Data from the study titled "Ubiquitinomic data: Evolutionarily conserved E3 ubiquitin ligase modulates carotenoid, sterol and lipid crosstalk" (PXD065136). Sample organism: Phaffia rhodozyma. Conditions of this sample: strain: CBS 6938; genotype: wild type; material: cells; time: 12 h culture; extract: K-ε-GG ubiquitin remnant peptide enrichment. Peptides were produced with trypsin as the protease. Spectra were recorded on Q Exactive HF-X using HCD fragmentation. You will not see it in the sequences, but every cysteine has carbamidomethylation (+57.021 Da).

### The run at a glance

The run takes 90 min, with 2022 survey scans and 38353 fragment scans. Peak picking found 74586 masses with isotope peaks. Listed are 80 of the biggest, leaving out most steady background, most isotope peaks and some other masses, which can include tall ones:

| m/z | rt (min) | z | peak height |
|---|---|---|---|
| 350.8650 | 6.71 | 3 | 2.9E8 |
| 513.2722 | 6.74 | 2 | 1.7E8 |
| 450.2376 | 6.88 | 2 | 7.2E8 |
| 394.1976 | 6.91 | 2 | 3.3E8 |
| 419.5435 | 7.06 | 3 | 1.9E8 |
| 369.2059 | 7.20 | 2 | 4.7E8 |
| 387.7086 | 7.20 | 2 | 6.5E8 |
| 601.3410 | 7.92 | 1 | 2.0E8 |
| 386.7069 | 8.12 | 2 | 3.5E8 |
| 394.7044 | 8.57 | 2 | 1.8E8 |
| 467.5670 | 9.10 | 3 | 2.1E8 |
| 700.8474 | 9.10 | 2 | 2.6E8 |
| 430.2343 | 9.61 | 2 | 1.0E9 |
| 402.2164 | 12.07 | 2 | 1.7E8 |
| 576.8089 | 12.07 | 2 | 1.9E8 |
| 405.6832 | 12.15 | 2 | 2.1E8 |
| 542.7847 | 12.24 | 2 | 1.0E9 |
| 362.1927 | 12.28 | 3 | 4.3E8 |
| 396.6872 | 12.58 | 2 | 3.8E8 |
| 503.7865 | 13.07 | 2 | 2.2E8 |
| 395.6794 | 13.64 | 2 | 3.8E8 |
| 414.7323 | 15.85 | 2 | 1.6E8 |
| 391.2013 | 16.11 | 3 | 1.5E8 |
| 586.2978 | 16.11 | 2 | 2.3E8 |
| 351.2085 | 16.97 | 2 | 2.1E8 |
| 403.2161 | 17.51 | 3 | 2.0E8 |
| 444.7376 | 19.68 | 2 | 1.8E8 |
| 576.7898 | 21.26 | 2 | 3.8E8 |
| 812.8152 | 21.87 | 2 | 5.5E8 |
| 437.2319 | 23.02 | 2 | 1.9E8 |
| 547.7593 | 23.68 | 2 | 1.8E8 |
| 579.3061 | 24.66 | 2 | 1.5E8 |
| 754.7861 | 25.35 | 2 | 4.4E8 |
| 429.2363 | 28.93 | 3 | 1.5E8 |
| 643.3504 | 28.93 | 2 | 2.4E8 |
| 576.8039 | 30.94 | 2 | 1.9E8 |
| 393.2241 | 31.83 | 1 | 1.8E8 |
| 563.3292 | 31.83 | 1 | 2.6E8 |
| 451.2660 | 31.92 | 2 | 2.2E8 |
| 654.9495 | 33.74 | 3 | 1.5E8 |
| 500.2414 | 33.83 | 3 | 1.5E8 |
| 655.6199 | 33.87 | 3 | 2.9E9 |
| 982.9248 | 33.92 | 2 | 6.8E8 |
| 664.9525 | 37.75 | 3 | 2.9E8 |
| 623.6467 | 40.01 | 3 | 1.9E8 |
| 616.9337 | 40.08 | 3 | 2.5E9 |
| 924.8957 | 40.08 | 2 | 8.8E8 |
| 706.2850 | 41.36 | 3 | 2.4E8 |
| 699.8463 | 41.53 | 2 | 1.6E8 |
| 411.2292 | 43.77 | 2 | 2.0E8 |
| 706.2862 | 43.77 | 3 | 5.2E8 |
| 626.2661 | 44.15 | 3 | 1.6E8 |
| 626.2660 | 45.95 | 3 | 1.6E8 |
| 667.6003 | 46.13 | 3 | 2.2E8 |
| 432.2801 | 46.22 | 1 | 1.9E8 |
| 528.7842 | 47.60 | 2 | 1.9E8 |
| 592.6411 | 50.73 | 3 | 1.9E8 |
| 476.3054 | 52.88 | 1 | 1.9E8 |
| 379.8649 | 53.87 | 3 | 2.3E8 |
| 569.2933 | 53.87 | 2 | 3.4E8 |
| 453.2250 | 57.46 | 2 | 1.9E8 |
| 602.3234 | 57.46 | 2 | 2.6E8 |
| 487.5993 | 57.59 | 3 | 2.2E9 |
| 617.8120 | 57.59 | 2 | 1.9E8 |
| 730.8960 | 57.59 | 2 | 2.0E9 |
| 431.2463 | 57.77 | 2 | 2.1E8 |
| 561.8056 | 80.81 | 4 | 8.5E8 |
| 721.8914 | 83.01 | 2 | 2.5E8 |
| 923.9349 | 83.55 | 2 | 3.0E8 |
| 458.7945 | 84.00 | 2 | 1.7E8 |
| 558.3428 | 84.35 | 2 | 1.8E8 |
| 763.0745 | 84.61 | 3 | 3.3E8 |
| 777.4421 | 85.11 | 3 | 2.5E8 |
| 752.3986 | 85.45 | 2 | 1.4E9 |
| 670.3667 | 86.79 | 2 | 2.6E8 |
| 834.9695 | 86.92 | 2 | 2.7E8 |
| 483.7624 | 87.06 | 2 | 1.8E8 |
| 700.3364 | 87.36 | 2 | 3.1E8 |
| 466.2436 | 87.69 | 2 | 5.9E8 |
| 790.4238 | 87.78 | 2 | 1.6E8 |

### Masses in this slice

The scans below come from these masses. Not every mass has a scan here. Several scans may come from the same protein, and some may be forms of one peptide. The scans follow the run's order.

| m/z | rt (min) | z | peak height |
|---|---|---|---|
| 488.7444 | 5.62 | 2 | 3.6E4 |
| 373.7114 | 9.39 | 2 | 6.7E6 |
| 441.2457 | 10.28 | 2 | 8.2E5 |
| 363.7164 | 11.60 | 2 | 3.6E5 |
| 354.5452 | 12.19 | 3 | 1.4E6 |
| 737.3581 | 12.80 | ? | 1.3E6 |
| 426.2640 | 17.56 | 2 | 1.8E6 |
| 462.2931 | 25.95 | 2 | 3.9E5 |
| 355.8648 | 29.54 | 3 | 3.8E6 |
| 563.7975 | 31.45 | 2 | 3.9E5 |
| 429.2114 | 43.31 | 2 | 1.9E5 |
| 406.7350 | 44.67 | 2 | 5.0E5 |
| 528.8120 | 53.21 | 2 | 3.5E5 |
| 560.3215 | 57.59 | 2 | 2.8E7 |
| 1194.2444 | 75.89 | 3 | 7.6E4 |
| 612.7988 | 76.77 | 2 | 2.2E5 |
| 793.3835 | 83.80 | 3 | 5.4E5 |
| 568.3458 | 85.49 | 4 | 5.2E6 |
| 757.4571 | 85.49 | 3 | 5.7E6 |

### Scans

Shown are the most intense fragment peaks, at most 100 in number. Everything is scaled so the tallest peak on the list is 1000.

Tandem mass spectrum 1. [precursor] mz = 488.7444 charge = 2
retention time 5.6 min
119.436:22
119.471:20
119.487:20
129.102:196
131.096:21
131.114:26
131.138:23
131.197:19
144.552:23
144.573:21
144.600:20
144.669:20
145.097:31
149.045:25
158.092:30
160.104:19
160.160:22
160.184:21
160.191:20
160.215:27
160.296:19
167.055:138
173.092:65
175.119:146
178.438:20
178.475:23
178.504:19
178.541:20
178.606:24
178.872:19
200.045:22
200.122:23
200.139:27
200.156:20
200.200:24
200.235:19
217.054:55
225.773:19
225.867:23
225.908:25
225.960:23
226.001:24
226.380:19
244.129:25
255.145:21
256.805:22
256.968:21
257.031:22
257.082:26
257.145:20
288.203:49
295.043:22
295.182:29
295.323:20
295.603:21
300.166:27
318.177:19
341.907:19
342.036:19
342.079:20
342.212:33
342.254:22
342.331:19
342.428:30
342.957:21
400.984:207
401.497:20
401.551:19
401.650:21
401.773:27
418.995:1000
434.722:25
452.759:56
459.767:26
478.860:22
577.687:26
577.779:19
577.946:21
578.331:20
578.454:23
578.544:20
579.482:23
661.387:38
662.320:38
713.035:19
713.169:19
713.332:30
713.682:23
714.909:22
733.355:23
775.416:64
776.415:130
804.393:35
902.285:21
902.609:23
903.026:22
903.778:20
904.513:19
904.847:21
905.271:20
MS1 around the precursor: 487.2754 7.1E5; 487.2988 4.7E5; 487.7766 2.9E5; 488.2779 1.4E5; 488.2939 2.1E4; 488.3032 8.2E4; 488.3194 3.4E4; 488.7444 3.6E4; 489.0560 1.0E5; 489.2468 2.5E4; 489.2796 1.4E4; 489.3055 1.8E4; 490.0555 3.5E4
Peak identities: y1+ +R at 175.12, y7+ at 662.32, y8+ +A at 733.36, y9+ +A at 804.39, b2+ +TA at 173.09, b3+ +A at 244.13, y1-NH3+ at 158.09, y3-NH3+ at 300.17, a2+ at 145.10
Peptide candidates: {"TAAASSGNAAR": 0.90}
Source protein: Gtp-binding protein ypt5 (A0A0F7SVW1, Phaffia rhodozyma)

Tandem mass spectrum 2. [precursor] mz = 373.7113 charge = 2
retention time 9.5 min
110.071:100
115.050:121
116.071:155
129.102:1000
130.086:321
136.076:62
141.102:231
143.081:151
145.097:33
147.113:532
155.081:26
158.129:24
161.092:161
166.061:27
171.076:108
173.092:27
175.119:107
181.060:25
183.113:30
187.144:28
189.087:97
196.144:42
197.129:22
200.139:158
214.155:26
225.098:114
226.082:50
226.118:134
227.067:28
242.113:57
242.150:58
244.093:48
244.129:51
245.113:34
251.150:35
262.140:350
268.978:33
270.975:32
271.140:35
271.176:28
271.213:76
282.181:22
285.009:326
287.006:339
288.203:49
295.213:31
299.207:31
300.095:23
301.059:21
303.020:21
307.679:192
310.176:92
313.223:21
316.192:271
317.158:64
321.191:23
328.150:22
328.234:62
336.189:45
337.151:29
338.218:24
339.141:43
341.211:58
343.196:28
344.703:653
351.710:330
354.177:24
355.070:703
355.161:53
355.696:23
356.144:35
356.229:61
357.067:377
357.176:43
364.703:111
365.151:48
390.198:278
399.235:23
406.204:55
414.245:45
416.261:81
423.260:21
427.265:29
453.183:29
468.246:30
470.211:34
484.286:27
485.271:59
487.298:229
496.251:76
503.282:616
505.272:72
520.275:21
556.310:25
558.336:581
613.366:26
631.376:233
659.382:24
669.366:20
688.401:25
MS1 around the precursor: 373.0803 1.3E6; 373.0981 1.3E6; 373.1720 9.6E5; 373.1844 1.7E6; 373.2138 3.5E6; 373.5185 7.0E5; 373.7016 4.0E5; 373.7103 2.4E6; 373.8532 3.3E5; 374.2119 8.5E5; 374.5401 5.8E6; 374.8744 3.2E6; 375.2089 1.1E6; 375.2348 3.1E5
Peak identities: y1+ +R at 175.12, y2+ +I at 288.20, y3+ +Q at 416.26, y4+ +A at 487.30, y5+ +A at 558.34, y6+ +T at 659.38, b2+ +ST at 189.09, y2-NH3+ at 271.18, y3-NH3+ at 399.24, y6-H2O++ at 321.19, b2-H2O+ at 171.08, b3-H2O+ at 242.11, a2+ at 161.09, precursor-H2O++ at 364.70
Peptide candidates: {"STAAQIR": 0.90}
Source protein: Nucleolar GTP-binding protein 1 (A0A0F7SWH5, Phaffia rhodozyma)

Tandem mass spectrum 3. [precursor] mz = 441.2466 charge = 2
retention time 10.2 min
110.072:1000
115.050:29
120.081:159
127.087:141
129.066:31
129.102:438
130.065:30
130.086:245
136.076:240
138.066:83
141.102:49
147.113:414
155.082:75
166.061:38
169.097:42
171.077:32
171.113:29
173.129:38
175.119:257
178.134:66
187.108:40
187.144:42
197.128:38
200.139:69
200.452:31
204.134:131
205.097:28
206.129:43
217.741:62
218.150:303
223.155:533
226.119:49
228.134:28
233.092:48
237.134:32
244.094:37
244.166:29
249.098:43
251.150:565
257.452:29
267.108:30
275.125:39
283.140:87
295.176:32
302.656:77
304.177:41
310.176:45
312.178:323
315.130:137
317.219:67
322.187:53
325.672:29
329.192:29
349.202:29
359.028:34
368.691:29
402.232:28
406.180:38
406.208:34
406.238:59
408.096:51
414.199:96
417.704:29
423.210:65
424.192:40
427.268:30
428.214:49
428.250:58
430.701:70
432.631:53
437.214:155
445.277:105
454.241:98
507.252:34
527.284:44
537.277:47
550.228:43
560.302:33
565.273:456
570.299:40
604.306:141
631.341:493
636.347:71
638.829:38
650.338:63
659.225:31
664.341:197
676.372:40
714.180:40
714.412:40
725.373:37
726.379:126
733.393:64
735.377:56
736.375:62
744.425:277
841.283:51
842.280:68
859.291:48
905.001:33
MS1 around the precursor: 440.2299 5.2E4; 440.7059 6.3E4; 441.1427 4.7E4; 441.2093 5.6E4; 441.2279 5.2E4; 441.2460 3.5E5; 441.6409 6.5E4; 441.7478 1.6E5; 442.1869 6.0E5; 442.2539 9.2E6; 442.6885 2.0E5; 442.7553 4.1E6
Peak identities: y1+ +K at 147.11, y2+ +A at 218.15, y3+ +V at 317.22, y4+ +Q at 445.28, y5+ +D at 560.30, y6+ +A at 631.34, y7+ +L at 744.43, b2+ +HL at 251.15, b3+ +A at 322.19, b4+ +D at 437.21, b5+ +Q at 565.27, b5++ at 283.14, b6+ +V at 664.34, b7+ +A at 735.38, y1-H2O+ at 129.10, y1-NH3+ at 130.09, y2-H2O+ at 200.14, y4-H2O+ at 427.27, y4-NH3+ at 428.25, b3-H2O+ at 304.18, a2+ at 223.16, a5+ at 537.28, a6+ at 636.35, int. VA at 171.11, int. QV at 228.13, int. DQ at 244.09, int. ADQ at 315.13, int. ADQV at 414.20, int. LADQ at 428.21, imm H at 110.07
Peptide candidates: {"HLADQVAK": 0.99}
Source protein: Nucleolar GTP-binding protein 1 (A0A0F7SWH5, Phaffia rhodozyma)

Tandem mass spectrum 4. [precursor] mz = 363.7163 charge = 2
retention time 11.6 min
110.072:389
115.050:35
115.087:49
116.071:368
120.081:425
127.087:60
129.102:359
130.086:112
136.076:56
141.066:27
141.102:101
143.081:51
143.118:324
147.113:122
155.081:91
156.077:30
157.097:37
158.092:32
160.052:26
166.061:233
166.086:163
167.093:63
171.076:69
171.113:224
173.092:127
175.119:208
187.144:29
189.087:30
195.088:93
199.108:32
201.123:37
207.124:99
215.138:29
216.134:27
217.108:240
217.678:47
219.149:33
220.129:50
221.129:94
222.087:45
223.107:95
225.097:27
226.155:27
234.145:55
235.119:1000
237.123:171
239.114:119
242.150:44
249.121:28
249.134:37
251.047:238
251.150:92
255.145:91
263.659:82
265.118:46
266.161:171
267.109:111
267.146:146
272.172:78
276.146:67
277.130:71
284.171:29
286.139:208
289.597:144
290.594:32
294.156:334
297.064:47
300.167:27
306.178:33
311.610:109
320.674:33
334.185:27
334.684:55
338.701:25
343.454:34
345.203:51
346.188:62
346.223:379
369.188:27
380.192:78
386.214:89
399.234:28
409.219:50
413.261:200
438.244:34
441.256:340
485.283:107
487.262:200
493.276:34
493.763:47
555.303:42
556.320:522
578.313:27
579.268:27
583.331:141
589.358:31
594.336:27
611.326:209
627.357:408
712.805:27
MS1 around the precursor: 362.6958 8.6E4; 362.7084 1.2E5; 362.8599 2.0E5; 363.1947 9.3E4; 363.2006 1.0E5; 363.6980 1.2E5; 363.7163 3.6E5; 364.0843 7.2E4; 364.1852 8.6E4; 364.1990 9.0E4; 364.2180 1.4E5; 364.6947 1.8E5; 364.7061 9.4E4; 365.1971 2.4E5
Peak identities: y1+ +R at 175.12, y2+ +P at 272.17, y3+ +N at 386.21, y4+ +V at 485.28, y5+ +A at 556.32, y6+ +A at 627.36, b2+ +VA at 171.11, b3+ +A at 242.15, y1-NH3+ at 158.09, y2-NH3+ at 255.15, y3-NH3+ at 369.19, a2+ at 143.12
Peptide candidates: {"VAAVNPR": 0.99}
Source protein: Nucleolar GTP-binding protein 1 (A0A0F7SWH5, Phaffia rhodozyma)

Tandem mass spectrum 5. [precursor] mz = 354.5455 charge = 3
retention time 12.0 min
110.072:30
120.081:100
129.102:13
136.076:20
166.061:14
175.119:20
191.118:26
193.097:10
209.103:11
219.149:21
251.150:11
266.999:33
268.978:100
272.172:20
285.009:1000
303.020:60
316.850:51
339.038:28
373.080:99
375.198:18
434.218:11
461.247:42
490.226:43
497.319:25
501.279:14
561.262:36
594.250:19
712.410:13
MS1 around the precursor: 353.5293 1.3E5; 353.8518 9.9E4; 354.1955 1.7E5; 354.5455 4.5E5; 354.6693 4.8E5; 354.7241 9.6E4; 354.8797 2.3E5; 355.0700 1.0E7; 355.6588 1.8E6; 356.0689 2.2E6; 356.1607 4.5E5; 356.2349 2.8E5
Peak identities: y1+ +R at 175.12, y2+ +P at 272.17, y4+ +PK at 497.32, y6+ +SQ at 712.41, y8+++ +HV at 316.85, b2+ +IH at 251.15, imm H at 110.07
Peptide candidates: {"IHVSQPKPR": 0.90}
Source protein: Nucleolar GTP-binding protein 1 (A0A0F7SWH5, Phaffia rhodozyma)

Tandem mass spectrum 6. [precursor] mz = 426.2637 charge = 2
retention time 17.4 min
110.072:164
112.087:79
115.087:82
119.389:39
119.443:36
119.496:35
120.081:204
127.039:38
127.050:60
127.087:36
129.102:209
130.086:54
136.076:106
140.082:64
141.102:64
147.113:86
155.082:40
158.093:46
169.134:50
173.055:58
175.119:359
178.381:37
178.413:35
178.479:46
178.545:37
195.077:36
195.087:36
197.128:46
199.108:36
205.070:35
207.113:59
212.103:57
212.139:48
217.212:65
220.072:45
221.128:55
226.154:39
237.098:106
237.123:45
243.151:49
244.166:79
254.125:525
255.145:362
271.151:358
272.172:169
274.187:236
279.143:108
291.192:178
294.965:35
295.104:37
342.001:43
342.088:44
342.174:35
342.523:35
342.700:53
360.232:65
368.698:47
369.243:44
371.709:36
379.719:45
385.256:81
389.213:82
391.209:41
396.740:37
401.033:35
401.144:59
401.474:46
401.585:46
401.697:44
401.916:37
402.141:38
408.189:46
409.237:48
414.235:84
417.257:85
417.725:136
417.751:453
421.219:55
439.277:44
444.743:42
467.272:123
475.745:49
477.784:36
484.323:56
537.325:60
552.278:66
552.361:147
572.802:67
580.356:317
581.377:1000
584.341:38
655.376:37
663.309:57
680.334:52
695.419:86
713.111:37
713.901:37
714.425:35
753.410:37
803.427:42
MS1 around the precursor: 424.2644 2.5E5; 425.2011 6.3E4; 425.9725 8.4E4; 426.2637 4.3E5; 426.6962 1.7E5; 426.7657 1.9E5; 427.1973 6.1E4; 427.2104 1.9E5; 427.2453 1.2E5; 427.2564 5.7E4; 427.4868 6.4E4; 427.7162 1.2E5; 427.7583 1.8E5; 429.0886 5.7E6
Peak identities: y1+ +R at 175.12, y2+ +P at 272.17, y3+ +I at 385.26, y4+ +V at 484.32, y5+ +P at 581.38, y5++ at 291.19, y6++ +R at 369.24, b2+ +NR at 271.15, b4+ +PV at 467.27, b5+ +I at 580.36, y1-NH3+ at 158.09, y2-NH3+ at 255.15, b2-NH3+ at 254.13, a4+ at 439.28, a5+ at 552.36, precursor-H2O++ at 417.26, precursor-NH3++ at 417.75, int. PV-CO at 169.13, int. PV at 197.13, imm R-NH3 at 112.09
Peptide candidates: {"NRPVIPR": 0.99}
Source protein: Nucleolar GTP-binding protein 1 (A0A0F7SWH5, Phaffia rhodozyma)

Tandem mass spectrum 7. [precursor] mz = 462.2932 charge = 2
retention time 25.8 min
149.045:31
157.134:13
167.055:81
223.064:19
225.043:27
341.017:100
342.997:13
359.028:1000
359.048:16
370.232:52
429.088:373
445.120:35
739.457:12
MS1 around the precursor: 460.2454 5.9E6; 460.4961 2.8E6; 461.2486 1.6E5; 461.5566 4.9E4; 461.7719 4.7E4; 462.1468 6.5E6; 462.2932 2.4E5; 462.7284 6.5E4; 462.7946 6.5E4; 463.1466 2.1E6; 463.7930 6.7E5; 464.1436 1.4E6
Peak identities: y6+ at 739.46, y6++ at 370.23, a2+ at 157.13
Peptide candidates: {"AIPITRPR": 0.50, "another sequence or form": 0.50}
Source protein: Nucleolar GTP-binding protein 1 (A0A0F7SWH5, Phaffia rhodozyma), if the peptide is right

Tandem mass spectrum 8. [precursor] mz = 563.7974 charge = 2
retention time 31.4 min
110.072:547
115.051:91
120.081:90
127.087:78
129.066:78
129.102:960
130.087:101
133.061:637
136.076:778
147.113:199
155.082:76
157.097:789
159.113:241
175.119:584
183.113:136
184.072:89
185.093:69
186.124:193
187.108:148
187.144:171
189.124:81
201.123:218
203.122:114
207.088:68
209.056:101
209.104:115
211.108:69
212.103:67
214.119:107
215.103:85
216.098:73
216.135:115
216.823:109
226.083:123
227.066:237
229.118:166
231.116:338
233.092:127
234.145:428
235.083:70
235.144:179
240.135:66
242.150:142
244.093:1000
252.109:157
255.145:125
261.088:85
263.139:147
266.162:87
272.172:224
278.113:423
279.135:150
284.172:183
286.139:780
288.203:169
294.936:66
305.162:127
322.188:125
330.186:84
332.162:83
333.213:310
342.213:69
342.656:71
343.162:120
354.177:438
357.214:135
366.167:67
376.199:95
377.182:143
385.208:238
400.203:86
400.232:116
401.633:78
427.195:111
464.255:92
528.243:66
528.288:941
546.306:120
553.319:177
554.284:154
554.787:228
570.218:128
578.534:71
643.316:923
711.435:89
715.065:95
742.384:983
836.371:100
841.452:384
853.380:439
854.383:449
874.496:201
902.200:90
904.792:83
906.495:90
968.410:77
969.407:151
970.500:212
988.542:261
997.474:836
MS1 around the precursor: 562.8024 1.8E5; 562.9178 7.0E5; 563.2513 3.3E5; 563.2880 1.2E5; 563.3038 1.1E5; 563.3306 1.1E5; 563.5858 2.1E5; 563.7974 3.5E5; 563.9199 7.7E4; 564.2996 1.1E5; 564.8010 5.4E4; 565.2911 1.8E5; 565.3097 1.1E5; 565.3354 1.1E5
Peak identities: y1+ +R at 175.12, y2+ +P at 272.17, y3+ +Q at 400.23, y5+ +GA at 528.29, y6+ +D at 643.32, y7+ +V at 742.38, y8+ +V at 841.45, y9+ +E at 970.50, b2+ +GV at 157.10, b3+ +E at 286.14, b4+ +V at 385.21, y2-NH3+ at 255.15, a2+ at 129.10, a4+ at 357.21, precursor-H2O++ at 554.79, int. DGA at 244.09, int. VDGA at 343.16, int. GAQP at 354.18
Peptide candidates: {"GVEVVDGAQPR": 0.99}
Source protein: Nucleolar GTP-binding protein 1 (A0A0F7SWH5, Phaffia rhodozyma)

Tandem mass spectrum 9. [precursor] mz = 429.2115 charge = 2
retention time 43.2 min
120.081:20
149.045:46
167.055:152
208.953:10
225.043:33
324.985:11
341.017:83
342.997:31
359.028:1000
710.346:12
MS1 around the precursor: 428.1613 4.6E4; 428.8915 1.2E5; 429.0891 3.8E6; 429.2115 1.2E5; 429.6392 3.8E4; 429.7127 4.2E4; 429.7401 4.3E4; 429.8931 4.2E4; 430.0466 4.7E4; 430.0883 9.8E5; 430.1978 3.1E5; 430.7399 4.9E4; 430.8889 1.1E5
Peak identities: y6+ at 710.35, imm F at 120.08
Peptide candidates: {"FGDSLYR": 0.60, "another sequence or form": 0.40}
Source protein: Nucleolar GTP-binding protein 1 (A0A0F7SWH5, Phaffia rhodozyma), if the peptide is right

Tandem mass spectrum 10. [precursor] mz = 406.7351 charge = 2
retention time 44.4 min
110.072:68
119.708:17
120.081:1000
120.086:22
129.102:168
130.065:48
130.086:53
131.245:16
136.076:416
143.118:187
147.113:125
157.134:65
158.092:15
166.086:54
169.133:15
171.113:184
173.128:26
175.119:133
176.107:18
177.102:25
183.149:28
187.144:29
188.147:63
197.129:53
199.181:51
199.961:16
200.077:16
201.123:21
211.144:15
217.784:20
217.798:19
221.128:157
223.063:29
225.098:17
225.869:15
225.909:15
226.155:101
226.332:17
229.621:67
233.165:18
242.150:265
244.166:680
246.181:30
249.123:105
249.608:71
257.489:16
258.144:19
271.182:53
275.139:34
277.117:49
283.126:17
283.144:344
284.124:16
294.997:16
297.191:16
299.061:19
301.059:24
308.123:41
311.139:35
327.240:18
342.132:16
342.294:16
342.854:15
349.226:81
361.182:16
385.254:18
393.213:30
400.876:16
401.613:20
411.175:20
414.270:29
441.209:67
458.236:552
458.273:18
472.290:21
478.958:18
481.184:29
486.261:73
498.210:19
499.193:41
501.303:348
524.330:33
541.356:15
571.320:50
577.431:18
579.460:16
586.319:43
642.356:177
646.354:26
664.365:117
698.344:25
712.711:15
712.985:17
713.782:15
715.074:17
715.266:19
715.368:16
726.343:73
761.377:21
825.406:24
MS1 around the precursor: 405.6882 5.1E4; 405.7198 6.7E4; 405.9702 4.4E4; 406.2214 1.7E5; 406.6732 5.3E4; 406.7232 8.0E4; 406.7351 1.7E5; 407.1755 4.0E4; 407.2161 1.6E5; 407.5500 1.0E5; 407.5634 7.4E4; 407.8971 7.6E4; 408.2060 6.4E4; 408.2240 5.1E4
Peak identities: y1+ +R at 175.12, y3+ +GE at 361.18, y4+ +P at 458.24, y4++ at 229.62, y5+ +I at 571.32, y6+ +A at 642.36, b2+ +GL at 171.11, b3+ +A at 242.15, y1-NH3+ at 158.09, y4-NH3+ at 441.21, a2+ at 143.12, int. PGE at 284.12
Peptide candidates: {"GLAIPGER": 0.95}
Source protein: Nucleolar GTP-binding protein 1 (A0A0F7SWH5, Phaffia rhodozyma)

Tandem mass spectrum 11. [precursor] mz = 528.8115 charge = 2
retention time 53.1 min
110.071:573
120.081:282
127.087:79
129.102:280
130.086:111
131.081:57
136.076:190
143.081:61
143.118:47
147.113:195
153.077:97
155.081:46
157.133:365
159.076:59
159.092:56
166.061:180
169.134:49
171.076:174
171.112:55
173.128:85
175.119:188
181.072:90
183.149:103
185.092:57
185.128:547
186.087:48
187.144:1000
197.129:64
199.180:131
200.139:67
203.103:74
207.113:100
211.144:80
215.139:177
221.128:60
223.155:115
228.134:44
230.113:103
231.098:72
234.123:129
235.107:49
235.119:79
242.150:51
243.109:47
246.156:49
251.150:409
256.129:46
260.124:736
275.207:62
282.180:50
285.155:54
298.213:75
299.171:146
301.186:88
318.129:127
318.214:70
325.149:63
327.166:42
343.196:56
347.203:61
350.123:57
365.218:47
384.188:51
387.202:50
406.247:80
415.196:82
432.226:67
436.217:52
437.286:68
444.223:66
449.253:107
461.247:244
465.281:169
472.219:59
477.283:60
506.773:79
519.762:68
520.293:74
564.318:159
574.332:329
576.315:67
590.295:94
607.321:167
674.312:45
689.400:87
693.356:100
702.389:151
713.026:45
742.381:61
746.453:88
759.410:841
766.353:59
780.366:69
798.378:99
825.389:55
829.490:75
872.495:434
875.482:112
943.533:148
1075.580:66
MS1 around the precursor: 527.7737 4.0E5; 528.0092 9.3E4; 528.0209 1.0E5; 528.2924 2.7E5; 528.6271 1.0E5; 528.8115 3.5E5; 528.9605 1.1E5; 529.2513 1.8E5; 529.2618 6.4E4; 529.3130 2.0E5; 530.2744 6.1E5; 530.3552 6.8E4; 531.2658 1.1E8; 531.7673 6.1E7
Peak identities: y1+ +R at 175.12, y2+ +A at 246.16, y3+ +T at 347.20, y4+ +N at 461.25, y5+ +I at 574.33, y6+ +Q at 702.39, y7+ +G at 759.41, y8+ +L at 872.50, y9+ +A at 943.53, b2+ +LA at 185.13, b3+ +L at 298.21, y4-NH3+ at 444.22, y7-NH3+ at 742.38, b5-H2O+ at 465.28, a2+ at 157.13, precursor-NH3++ at 520.29, int. ALG at 242.15, int. LGQ at 299.17
Peptide candidates: {"LALGQINTAR": 0.99}
Source protein: Nucleolar GTP-binding protein 1 (A0A0F7SWH5, Phaffia rhodozyma)

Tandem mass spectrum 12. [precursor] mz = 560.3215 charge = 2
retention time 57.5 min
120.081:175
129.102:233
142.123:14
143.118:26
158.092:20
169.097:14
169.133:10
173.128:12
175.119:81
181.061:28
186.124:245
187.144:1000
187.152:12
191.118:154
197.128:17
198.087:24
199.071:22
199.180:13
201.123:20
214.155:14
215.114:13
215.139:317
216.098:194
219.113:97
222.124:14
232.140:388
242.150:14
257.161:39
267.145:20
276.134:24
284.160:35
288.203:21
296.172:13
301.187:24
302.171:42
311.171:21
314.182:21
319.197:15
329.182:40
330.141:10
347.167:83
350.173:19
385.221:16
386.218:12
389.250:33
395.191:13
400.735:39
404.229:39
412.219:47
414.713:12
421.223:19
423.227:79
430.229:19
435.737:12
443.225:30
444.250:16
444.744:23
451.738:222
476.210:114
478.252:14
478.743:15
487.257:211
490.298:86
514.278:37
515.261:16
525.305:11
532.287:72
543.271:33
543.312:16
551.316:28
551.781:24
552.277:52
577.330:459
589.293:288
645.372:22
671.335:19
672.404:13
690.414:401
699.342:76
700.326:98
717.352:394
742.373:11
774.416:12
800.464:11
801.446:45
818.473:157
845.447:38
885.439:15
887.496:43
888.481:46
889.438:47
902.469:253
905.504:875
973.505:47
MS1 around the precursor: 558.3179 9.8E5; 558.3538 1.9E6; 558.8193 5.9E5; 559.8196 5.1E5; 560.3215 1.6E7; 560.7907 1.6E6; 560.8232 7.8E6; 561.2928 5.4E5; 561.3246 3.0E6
Peak identities: y1+ +R at 175.12, y2+ +L at 288.20, y3+ +T at 389.25, y4+ +T at 490.30, y5+ +S at 577.33, y6+ +L at 690.41, y7+ +Q at 818.47, y8+ +S at 905.50, b2+ +TL at 215.14, b3+ +S at 302.17, b4+ +Q at 430.23, b5+ +L at 543.31, y1-NH3+ at 158.09, y6-H2O+ at 672.40, y7-H2O+ at 800.46, y7-NH3+ at 801.45, y7-H2O++ at 400.74, y8-H2O+ at 887.50, y8-NH3+ at 888.48, y8-H2O++ at 444.25, y8-NH3++ at 444.74, b2-H2O+ at 197.13, b3-H2O+ at 284.16, b4-H2O+ at 412.22, b5-H2O+ at 525.31, a2+ at 187.14, precursor-H2O++ at 551.32, int. LS-CO at 173.13, int. SQ-H2O at 198.09, int. LS at 201.12, int. QL-CO at 214.16, int. SQ at 216.10, int. QL at 242.15, int. LSQ-H2O at 311.17, int. LSQ at 329.18
Peptide candidates: {"TLSQLSTTLR": 0.99}
Source protein: Nucleolar GTP-binding protein 1 (A0A0F7SWH5, Phaffia rhodozyma)

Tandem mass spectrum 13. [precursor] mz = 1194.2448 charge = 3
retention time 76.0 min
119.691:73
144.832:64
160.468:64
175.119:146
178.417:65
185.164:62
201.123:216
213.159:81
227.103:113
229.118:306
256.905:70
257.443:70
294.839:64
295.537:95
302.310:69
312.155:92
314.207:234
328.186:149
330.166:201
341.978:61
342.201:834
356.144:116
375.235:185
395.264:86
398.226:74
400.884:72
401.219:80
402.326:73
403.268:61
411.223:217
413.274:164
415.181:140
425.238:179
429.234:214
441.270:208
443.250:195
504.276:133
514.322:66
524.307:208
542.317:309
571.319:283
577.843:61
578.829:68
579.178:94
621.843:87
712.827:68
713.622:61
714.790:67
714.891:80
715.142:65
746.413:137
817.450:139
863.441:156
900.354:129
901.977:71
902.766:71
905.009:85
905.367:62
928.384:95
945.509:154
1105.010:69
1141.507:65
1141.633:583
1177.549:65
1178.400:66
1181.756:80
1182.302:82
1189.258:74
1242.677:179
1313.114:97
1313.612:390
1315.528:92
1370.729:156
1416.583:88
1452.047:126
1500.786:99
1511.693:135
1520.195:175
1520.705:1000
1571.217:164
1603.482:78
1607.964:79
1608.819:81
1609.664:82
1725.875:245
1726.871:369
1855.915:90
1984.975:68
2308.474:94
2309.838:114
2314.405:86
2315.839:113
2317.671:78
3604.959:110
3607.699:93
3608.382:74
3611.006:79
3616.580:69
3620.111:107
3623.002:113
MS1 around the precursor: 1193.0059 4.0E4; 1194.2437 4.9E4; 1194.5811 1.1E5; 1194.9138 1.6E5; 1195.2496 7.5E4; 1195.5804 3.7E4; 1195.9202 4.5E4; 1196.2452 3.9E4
Peak identities: y1+ +R at 175.12, y3+ +SL at 375.24, y4+ +E at 504.28, y5+ +K(+114.04) at 746.41, y6+ +A at 817.45, y7+ +Q at 945.51, y9+ +PV at 1141.63, y9++ at 571.32, y10+ +T at 1242.68, y10++ at 621.84, y12+ +GA at 1370.73, y15+ +PEE at 1725.88, y15++ at 863.44, y24++ at 1313.11, y28++ at 1520.20, b2+ +LD at 229.12, b3+ +L at 342.20, b4+ +V at 441.27, b5+ +T at 542.32, y28-NH3++ at 1511.69, b5-H2O+ at 524.31, a2+ at 201.12, a3+ at 314.21, a4+ at 413.27, a5+ at 514.32, int. ESL-H2O at 312.16, int. DLV at 328.19, int. ESL at 330.17, int. EEP at 356.14, int. PSTE at 415.18, int. DLVT at 429.23, y15+ 13C at 1726.87
Peptide candidates: {"LDLVTPSTEPASEEGAEEPEEGATPVQAK(+114.04)ESLR": 0.90}
Source protein: Gtp-binding protein ypt5 (A0A0F7SVW1, Phaffia rhodozyma)

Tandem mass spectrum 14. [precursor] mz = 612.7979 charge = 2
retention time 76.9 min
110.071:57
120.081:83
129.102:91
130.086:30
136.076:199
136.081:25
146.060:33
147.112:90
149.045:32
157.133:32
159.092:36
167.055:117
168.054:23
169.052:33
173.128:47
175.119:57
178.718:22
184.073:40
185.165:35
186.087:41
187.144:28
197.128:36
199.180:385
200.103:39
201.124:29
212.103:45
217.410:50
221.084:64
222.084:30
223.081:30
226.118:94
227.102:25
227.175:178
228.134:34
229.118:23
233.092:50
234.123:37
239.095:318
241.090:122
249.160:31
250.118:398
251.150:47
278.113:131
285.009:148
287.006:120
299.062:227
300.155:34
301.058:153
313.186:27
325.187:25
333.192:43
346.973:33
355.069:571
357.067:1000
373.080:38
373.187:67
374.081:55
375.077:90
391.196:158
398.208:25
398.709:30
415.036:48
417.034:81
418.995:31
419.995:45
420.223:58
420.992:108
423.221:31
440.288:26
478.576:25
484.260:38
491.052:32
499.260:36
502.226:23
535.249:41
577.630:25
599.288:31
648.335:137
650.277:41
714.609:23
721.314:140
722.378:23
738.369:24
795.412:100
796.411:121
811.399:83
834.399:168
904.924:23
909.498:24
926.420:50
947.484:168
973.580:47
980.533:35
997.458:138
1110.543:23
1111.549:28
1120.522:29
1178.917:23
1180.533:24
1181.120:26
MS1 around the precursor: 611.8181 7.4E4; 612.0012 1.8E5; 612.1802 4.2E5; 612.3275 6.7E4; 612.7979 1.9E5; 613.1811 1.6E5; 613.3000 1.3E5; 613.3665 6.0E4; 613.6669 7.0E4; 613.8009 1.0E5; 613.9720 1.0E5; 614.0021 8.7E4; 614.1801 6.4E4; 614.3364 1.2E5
Peak identities: y1+ +K at 147.11, y2+ +W at 333.19, y3+ +S at 420.22, y4+ +D at 535.25, y5+ +D at 650.28, y6+ +A at 721.31, y7+ +L at 834.40, y8+ +L at 947.48, y9+ +Y at 1110.54, b2+ +NY at 278.11, b3+ +L at 391.20, y1-H2O+ at 129.10, y1-NH3+ at 130.09, b3-H2O+ at 373.19, a2+ at 250.12, int. LAD at 300.16, imm Y at 136.08, imm W at 159.09, y9+ 13C at 1111.55
Peptide candidates: {"NYLLADDSWK": 0.99}
Source protein: Nucleolar GTP-binding protein 1 (A0A0F7SWH5, Phaffia rhodozyma)

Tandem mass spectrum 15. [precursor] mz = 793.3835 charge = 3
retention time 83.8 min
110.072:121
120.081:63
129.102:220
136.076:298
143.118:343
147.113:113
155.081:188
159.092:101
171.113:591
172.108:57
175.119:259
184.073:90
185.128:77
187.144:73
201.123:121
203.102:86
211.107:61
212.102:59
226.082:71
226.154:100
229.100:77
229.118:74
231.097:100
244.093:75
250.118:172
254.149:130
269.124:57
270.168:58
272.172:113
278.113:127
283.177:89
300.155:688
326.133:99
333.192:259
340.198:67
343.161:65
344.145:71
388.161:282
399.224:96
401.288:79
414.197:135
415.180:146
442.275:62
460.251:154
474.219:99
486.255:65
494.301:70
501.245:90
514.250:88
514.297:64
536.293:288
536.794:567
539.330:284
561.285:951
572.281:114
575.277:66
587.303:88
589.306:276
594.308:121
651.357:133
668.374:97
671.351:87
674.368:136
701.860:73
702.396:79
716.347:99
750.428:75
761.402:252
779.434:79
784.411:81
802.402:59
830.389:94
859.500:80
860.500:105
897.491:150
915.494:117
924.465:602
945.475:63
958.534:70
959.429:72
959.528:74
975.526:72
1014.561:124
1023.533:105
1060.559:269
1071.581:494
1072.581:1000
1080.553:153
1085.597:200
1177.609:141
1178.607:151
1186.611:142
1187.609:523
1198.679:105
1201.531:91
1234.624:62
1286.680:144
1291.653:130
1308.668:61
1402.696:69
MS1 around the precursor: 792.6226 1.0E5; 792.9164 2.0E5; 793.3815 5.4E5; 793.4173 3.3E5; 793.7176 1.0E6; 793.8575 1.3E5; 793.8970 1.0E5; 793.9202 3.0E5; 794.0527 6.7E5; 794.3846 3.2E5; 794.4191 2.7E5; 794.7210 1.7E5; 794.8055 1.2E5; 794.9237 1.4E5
Peak identities: y1+ +K at 147.11, y2+ +W at 333.19, y4+ +PM at 561.29, y5+ +L at 674.37, y6+ +S at 761.40, y7+ +Y at 924.47, y8+ +V at 1023.53, y9+ +G at 1080.55, y10+ +P at 1177.61, y10++ at 589.31, y11+ +G at 1234.62, y12+ +G at 1291.65, b2+ +TE at 231.10, b4+ +KD at 474.22, b5+ +I at 587.30, b6+ +E at 716.35, b7+ +N at 830.39, b8+ +E at 959.43, b11+ +QGG at 1201.53, y1-H2O+ at 129.10, b4-NH3++ at 229.10, a2+ at 203.10, int. GGP at 212.10, int. PGV at 254.15, int. GGPG at 269.12, int. PMW at 415.18, int. EKDI at 486.26, imm Y at 136.08, imm W at 159.09, y10+ 13C at 1178.61
Peptide candidates: {"TEKDIENEQGGPGVYSLPMWK": 0.99}
Source protein: Nucleolar GTP-binding protein 1 (A0A0F7SWH5, Phaffia rhodozyma)

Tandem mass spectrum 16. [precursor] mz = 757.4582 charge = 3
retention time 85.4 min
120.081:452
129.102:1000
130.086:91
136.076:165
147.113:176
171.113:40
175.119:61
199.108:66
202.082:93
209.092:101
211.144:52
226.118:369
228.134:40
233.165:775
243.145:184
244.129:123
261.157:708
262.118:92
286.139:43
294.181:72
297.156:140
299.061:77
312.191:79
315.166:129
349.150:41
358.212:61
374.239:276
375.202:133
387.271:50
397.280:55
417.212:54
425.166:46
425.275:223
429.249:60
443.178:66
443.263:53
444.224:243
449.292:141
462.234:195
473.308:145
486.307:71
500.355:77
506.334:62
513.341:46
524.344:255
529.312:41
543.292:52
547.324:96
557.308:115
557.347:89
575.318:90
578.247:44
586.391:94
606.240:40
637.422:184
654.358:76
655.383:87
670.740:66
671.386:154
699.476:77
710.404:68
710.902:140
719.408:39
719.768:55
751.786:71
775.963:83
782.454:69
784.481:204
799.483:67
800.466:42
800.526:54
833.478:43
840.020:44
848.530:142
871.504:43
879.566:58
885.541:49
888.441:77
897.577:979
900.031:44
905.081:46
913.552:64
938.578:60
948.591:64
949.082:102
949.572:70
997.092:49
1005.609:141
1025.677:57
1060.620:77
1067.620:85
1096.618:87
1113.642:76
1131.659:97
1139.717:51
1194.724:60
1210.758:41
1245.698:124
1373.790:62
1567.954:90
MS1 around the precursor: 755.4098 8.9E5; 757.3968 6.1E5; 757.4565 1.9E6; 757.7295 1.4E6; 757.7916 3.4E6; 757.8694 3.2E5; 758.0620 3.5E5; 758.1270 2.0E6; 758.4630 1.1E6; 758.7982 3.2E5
Peak identities: y1+ +K at 147.11, y3+ +IN at 374.24, y4+ +V at 473.31, y5+ +L at 586.39, y6+ +L at 699.48, y7+ +T at 800.53, y8+ +P at 897.58, y8++ at 449.29, y9+ +K at 1025.68, y9++ at 513.34, y10+ +N at 1139.72, y11+ +A at 1210.76, y14+ +PLF at 1567.95, y14++ at 784.48, y15++ +K at 848.53, y16++ +I at 905.08, y17++ +S at 948.59, y18+++ +N at 670.74, y19+++ +F at 719.77, b2+ +LF at 261.16, b3+ +N at 375.20, b4+ +S at 462.23, b5+ +I at 575.32, b7+ +KP at 800.47, b8+ +L at 913.55, b9+ +F at 1060.62, b10+ +A at 1131.66, b11+ +N at 1245.70, b12+ +K at 1373.79, b18++ at 1005.61, y1-H2O+ at 129.10, y1-NH3+ at 130.09, y2-NH3+ at 244.13, y8-H2O+ at 879.57, y14-NH3++ at 775.96, y15-NH3++ at 840.02, b2-H2O+ at 243.15, b4-H2O+ at 444.22, b5-H2O+ at 557.31, b7-H2O+ at 782.45, b10-H2O+ at 1113.64, b18-NH3++ at 997.09, a2+ at 233.17, a5+ at 547.32, precursor-NH3+++ at 751.79, int. PT-CO at 171.11, int. PT at 199.11, int. NS at 202.08, int. PL at 211.14, int. IN at 228.13, int. FN at 262.12, int. PTL-H2O at 294.18, int. NSI-H2O at 297.16, int. PTL at 312.19, int. NSI at 315.17, int. FNS at 349.15, int. PLF at 358.21, int. PTLL at 425.28, int. PLFA at 429.25, int. NSIK at 443.26, int. KPLF at 486.31, int. PTLLV at 524.34, int. PLFAN at 543.29, int. PLFANK at 671.39, imm F at 120.08
Peptide candidates: {"LFNSIKPLFANKPTLLVINK": 0.99}
Source protein: Nucleolar GTP-binding protein 1 (A0A0F7SWH5, Phaffia rhodozyma)

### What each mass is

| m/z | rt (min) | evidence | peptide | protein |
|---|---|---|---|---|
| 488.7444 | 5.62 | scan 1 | TAAASSGNAAR | Gtp-binding protein ypt5 (A0A0F7SVW1) |
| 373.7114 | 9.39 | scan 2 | STAAQIR | Nucleolar GTP-binding protein 1 (A0A0F7SWH5) |
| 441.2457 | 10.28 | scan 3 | HLADQVAK | Nucleolar GTP-binding protein 1 (A0A0F7SWH5) |
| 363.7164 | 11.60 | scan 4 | VAAVNPR | Nucleolar GTP-binding protein 1 (A0A0F7SWH5) |
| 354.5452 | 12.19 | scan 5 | IHVSQPKPR | Nucleolar GTP-binding protein 1 (A0A0F7SWH5) |
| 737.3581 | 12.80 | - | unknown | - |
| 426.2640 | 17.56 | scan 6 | NRPVIPR | Nucleolar GTP-binding protein 1 (A0A0F7SWH5) |
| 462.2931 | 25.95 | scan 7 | AIPITRPR (uncertain) | Nucleolar GTP-binding protein 1 (A0A0F7SWH5), if the peptide is right |
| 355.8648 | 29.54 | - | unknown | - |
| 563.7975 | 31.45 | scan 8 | GVEVVDGAQPR | Nucleolar GTP-binding protein 1 (A0A0F7SWH5) |
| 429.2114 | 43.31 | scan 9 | FGDSLYR (uncertain) | Nucleolar GTP-binding protein 1 (A0A0F7SWH5), if the peptide is right |
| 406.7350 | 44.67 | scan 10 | GLAIPGER | Nucleolar GTP-binding protein 1 (A0A0F7SWH5) |
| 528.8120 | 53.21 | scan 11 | LALGQINTAR | Nucleolar GTP-binding protein 1 (A0A0F7SWH5) |
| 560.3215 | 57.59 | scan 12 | TLSQLSTTLR | Nucleolar GTP-binding protein 1 (A0A0F7SWH5) |
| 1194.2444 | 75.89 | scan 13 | LDLVTPSTEPASEEGAEEPEEGATPVQAK(+114.04)ESLR | Gtp-binding protein ypt5 (A0A0F7SVW1) |
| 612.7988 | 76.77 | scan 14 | NYLLADDSWK | Nucleolar GTP-binding protein 1 (A0A0F7SWH5) |
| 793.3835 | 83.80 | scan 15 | TEKDIENEQGGPGVYSLPMWK | Nucleolar GTP-binding protein 1 (A0A0F7SWH5) |
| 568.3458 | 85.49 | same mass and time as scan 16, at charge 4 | LFNSIKPLFANKPTLLVINK | Nucleolar GTP-binding protein 1 (A0A0F7SWH5) |
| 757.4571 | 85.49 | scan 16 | LFNSIKPLFANKPTLLVINK | Nucleolar GTP-binding protein 1 (A0A0F7SWH5) |

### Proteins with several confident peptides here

- Scans 1 and 13: 2 peptides of Gtp-binding protein ypt5 (A0A0F7SVW1, Phaffia rhodozyma). These scans cover residues 129-161 and 213-223 of its 247 residues.
- Scans 2, 3, 4, 5, 6, 8, 10, 11, 12, 14, 15 and 16: 12 peptides of Nucleolar GTP-binding protein 1 (A0A0F7SWH5, Phaffia rhodozyma). These scans cover residues 93-110, 270-289, 360-368, 397-427, 485-491, 509-515, 521-530, 551-569 and 611-617 of its 681 residues. Scans 7 and 9 may belong here too.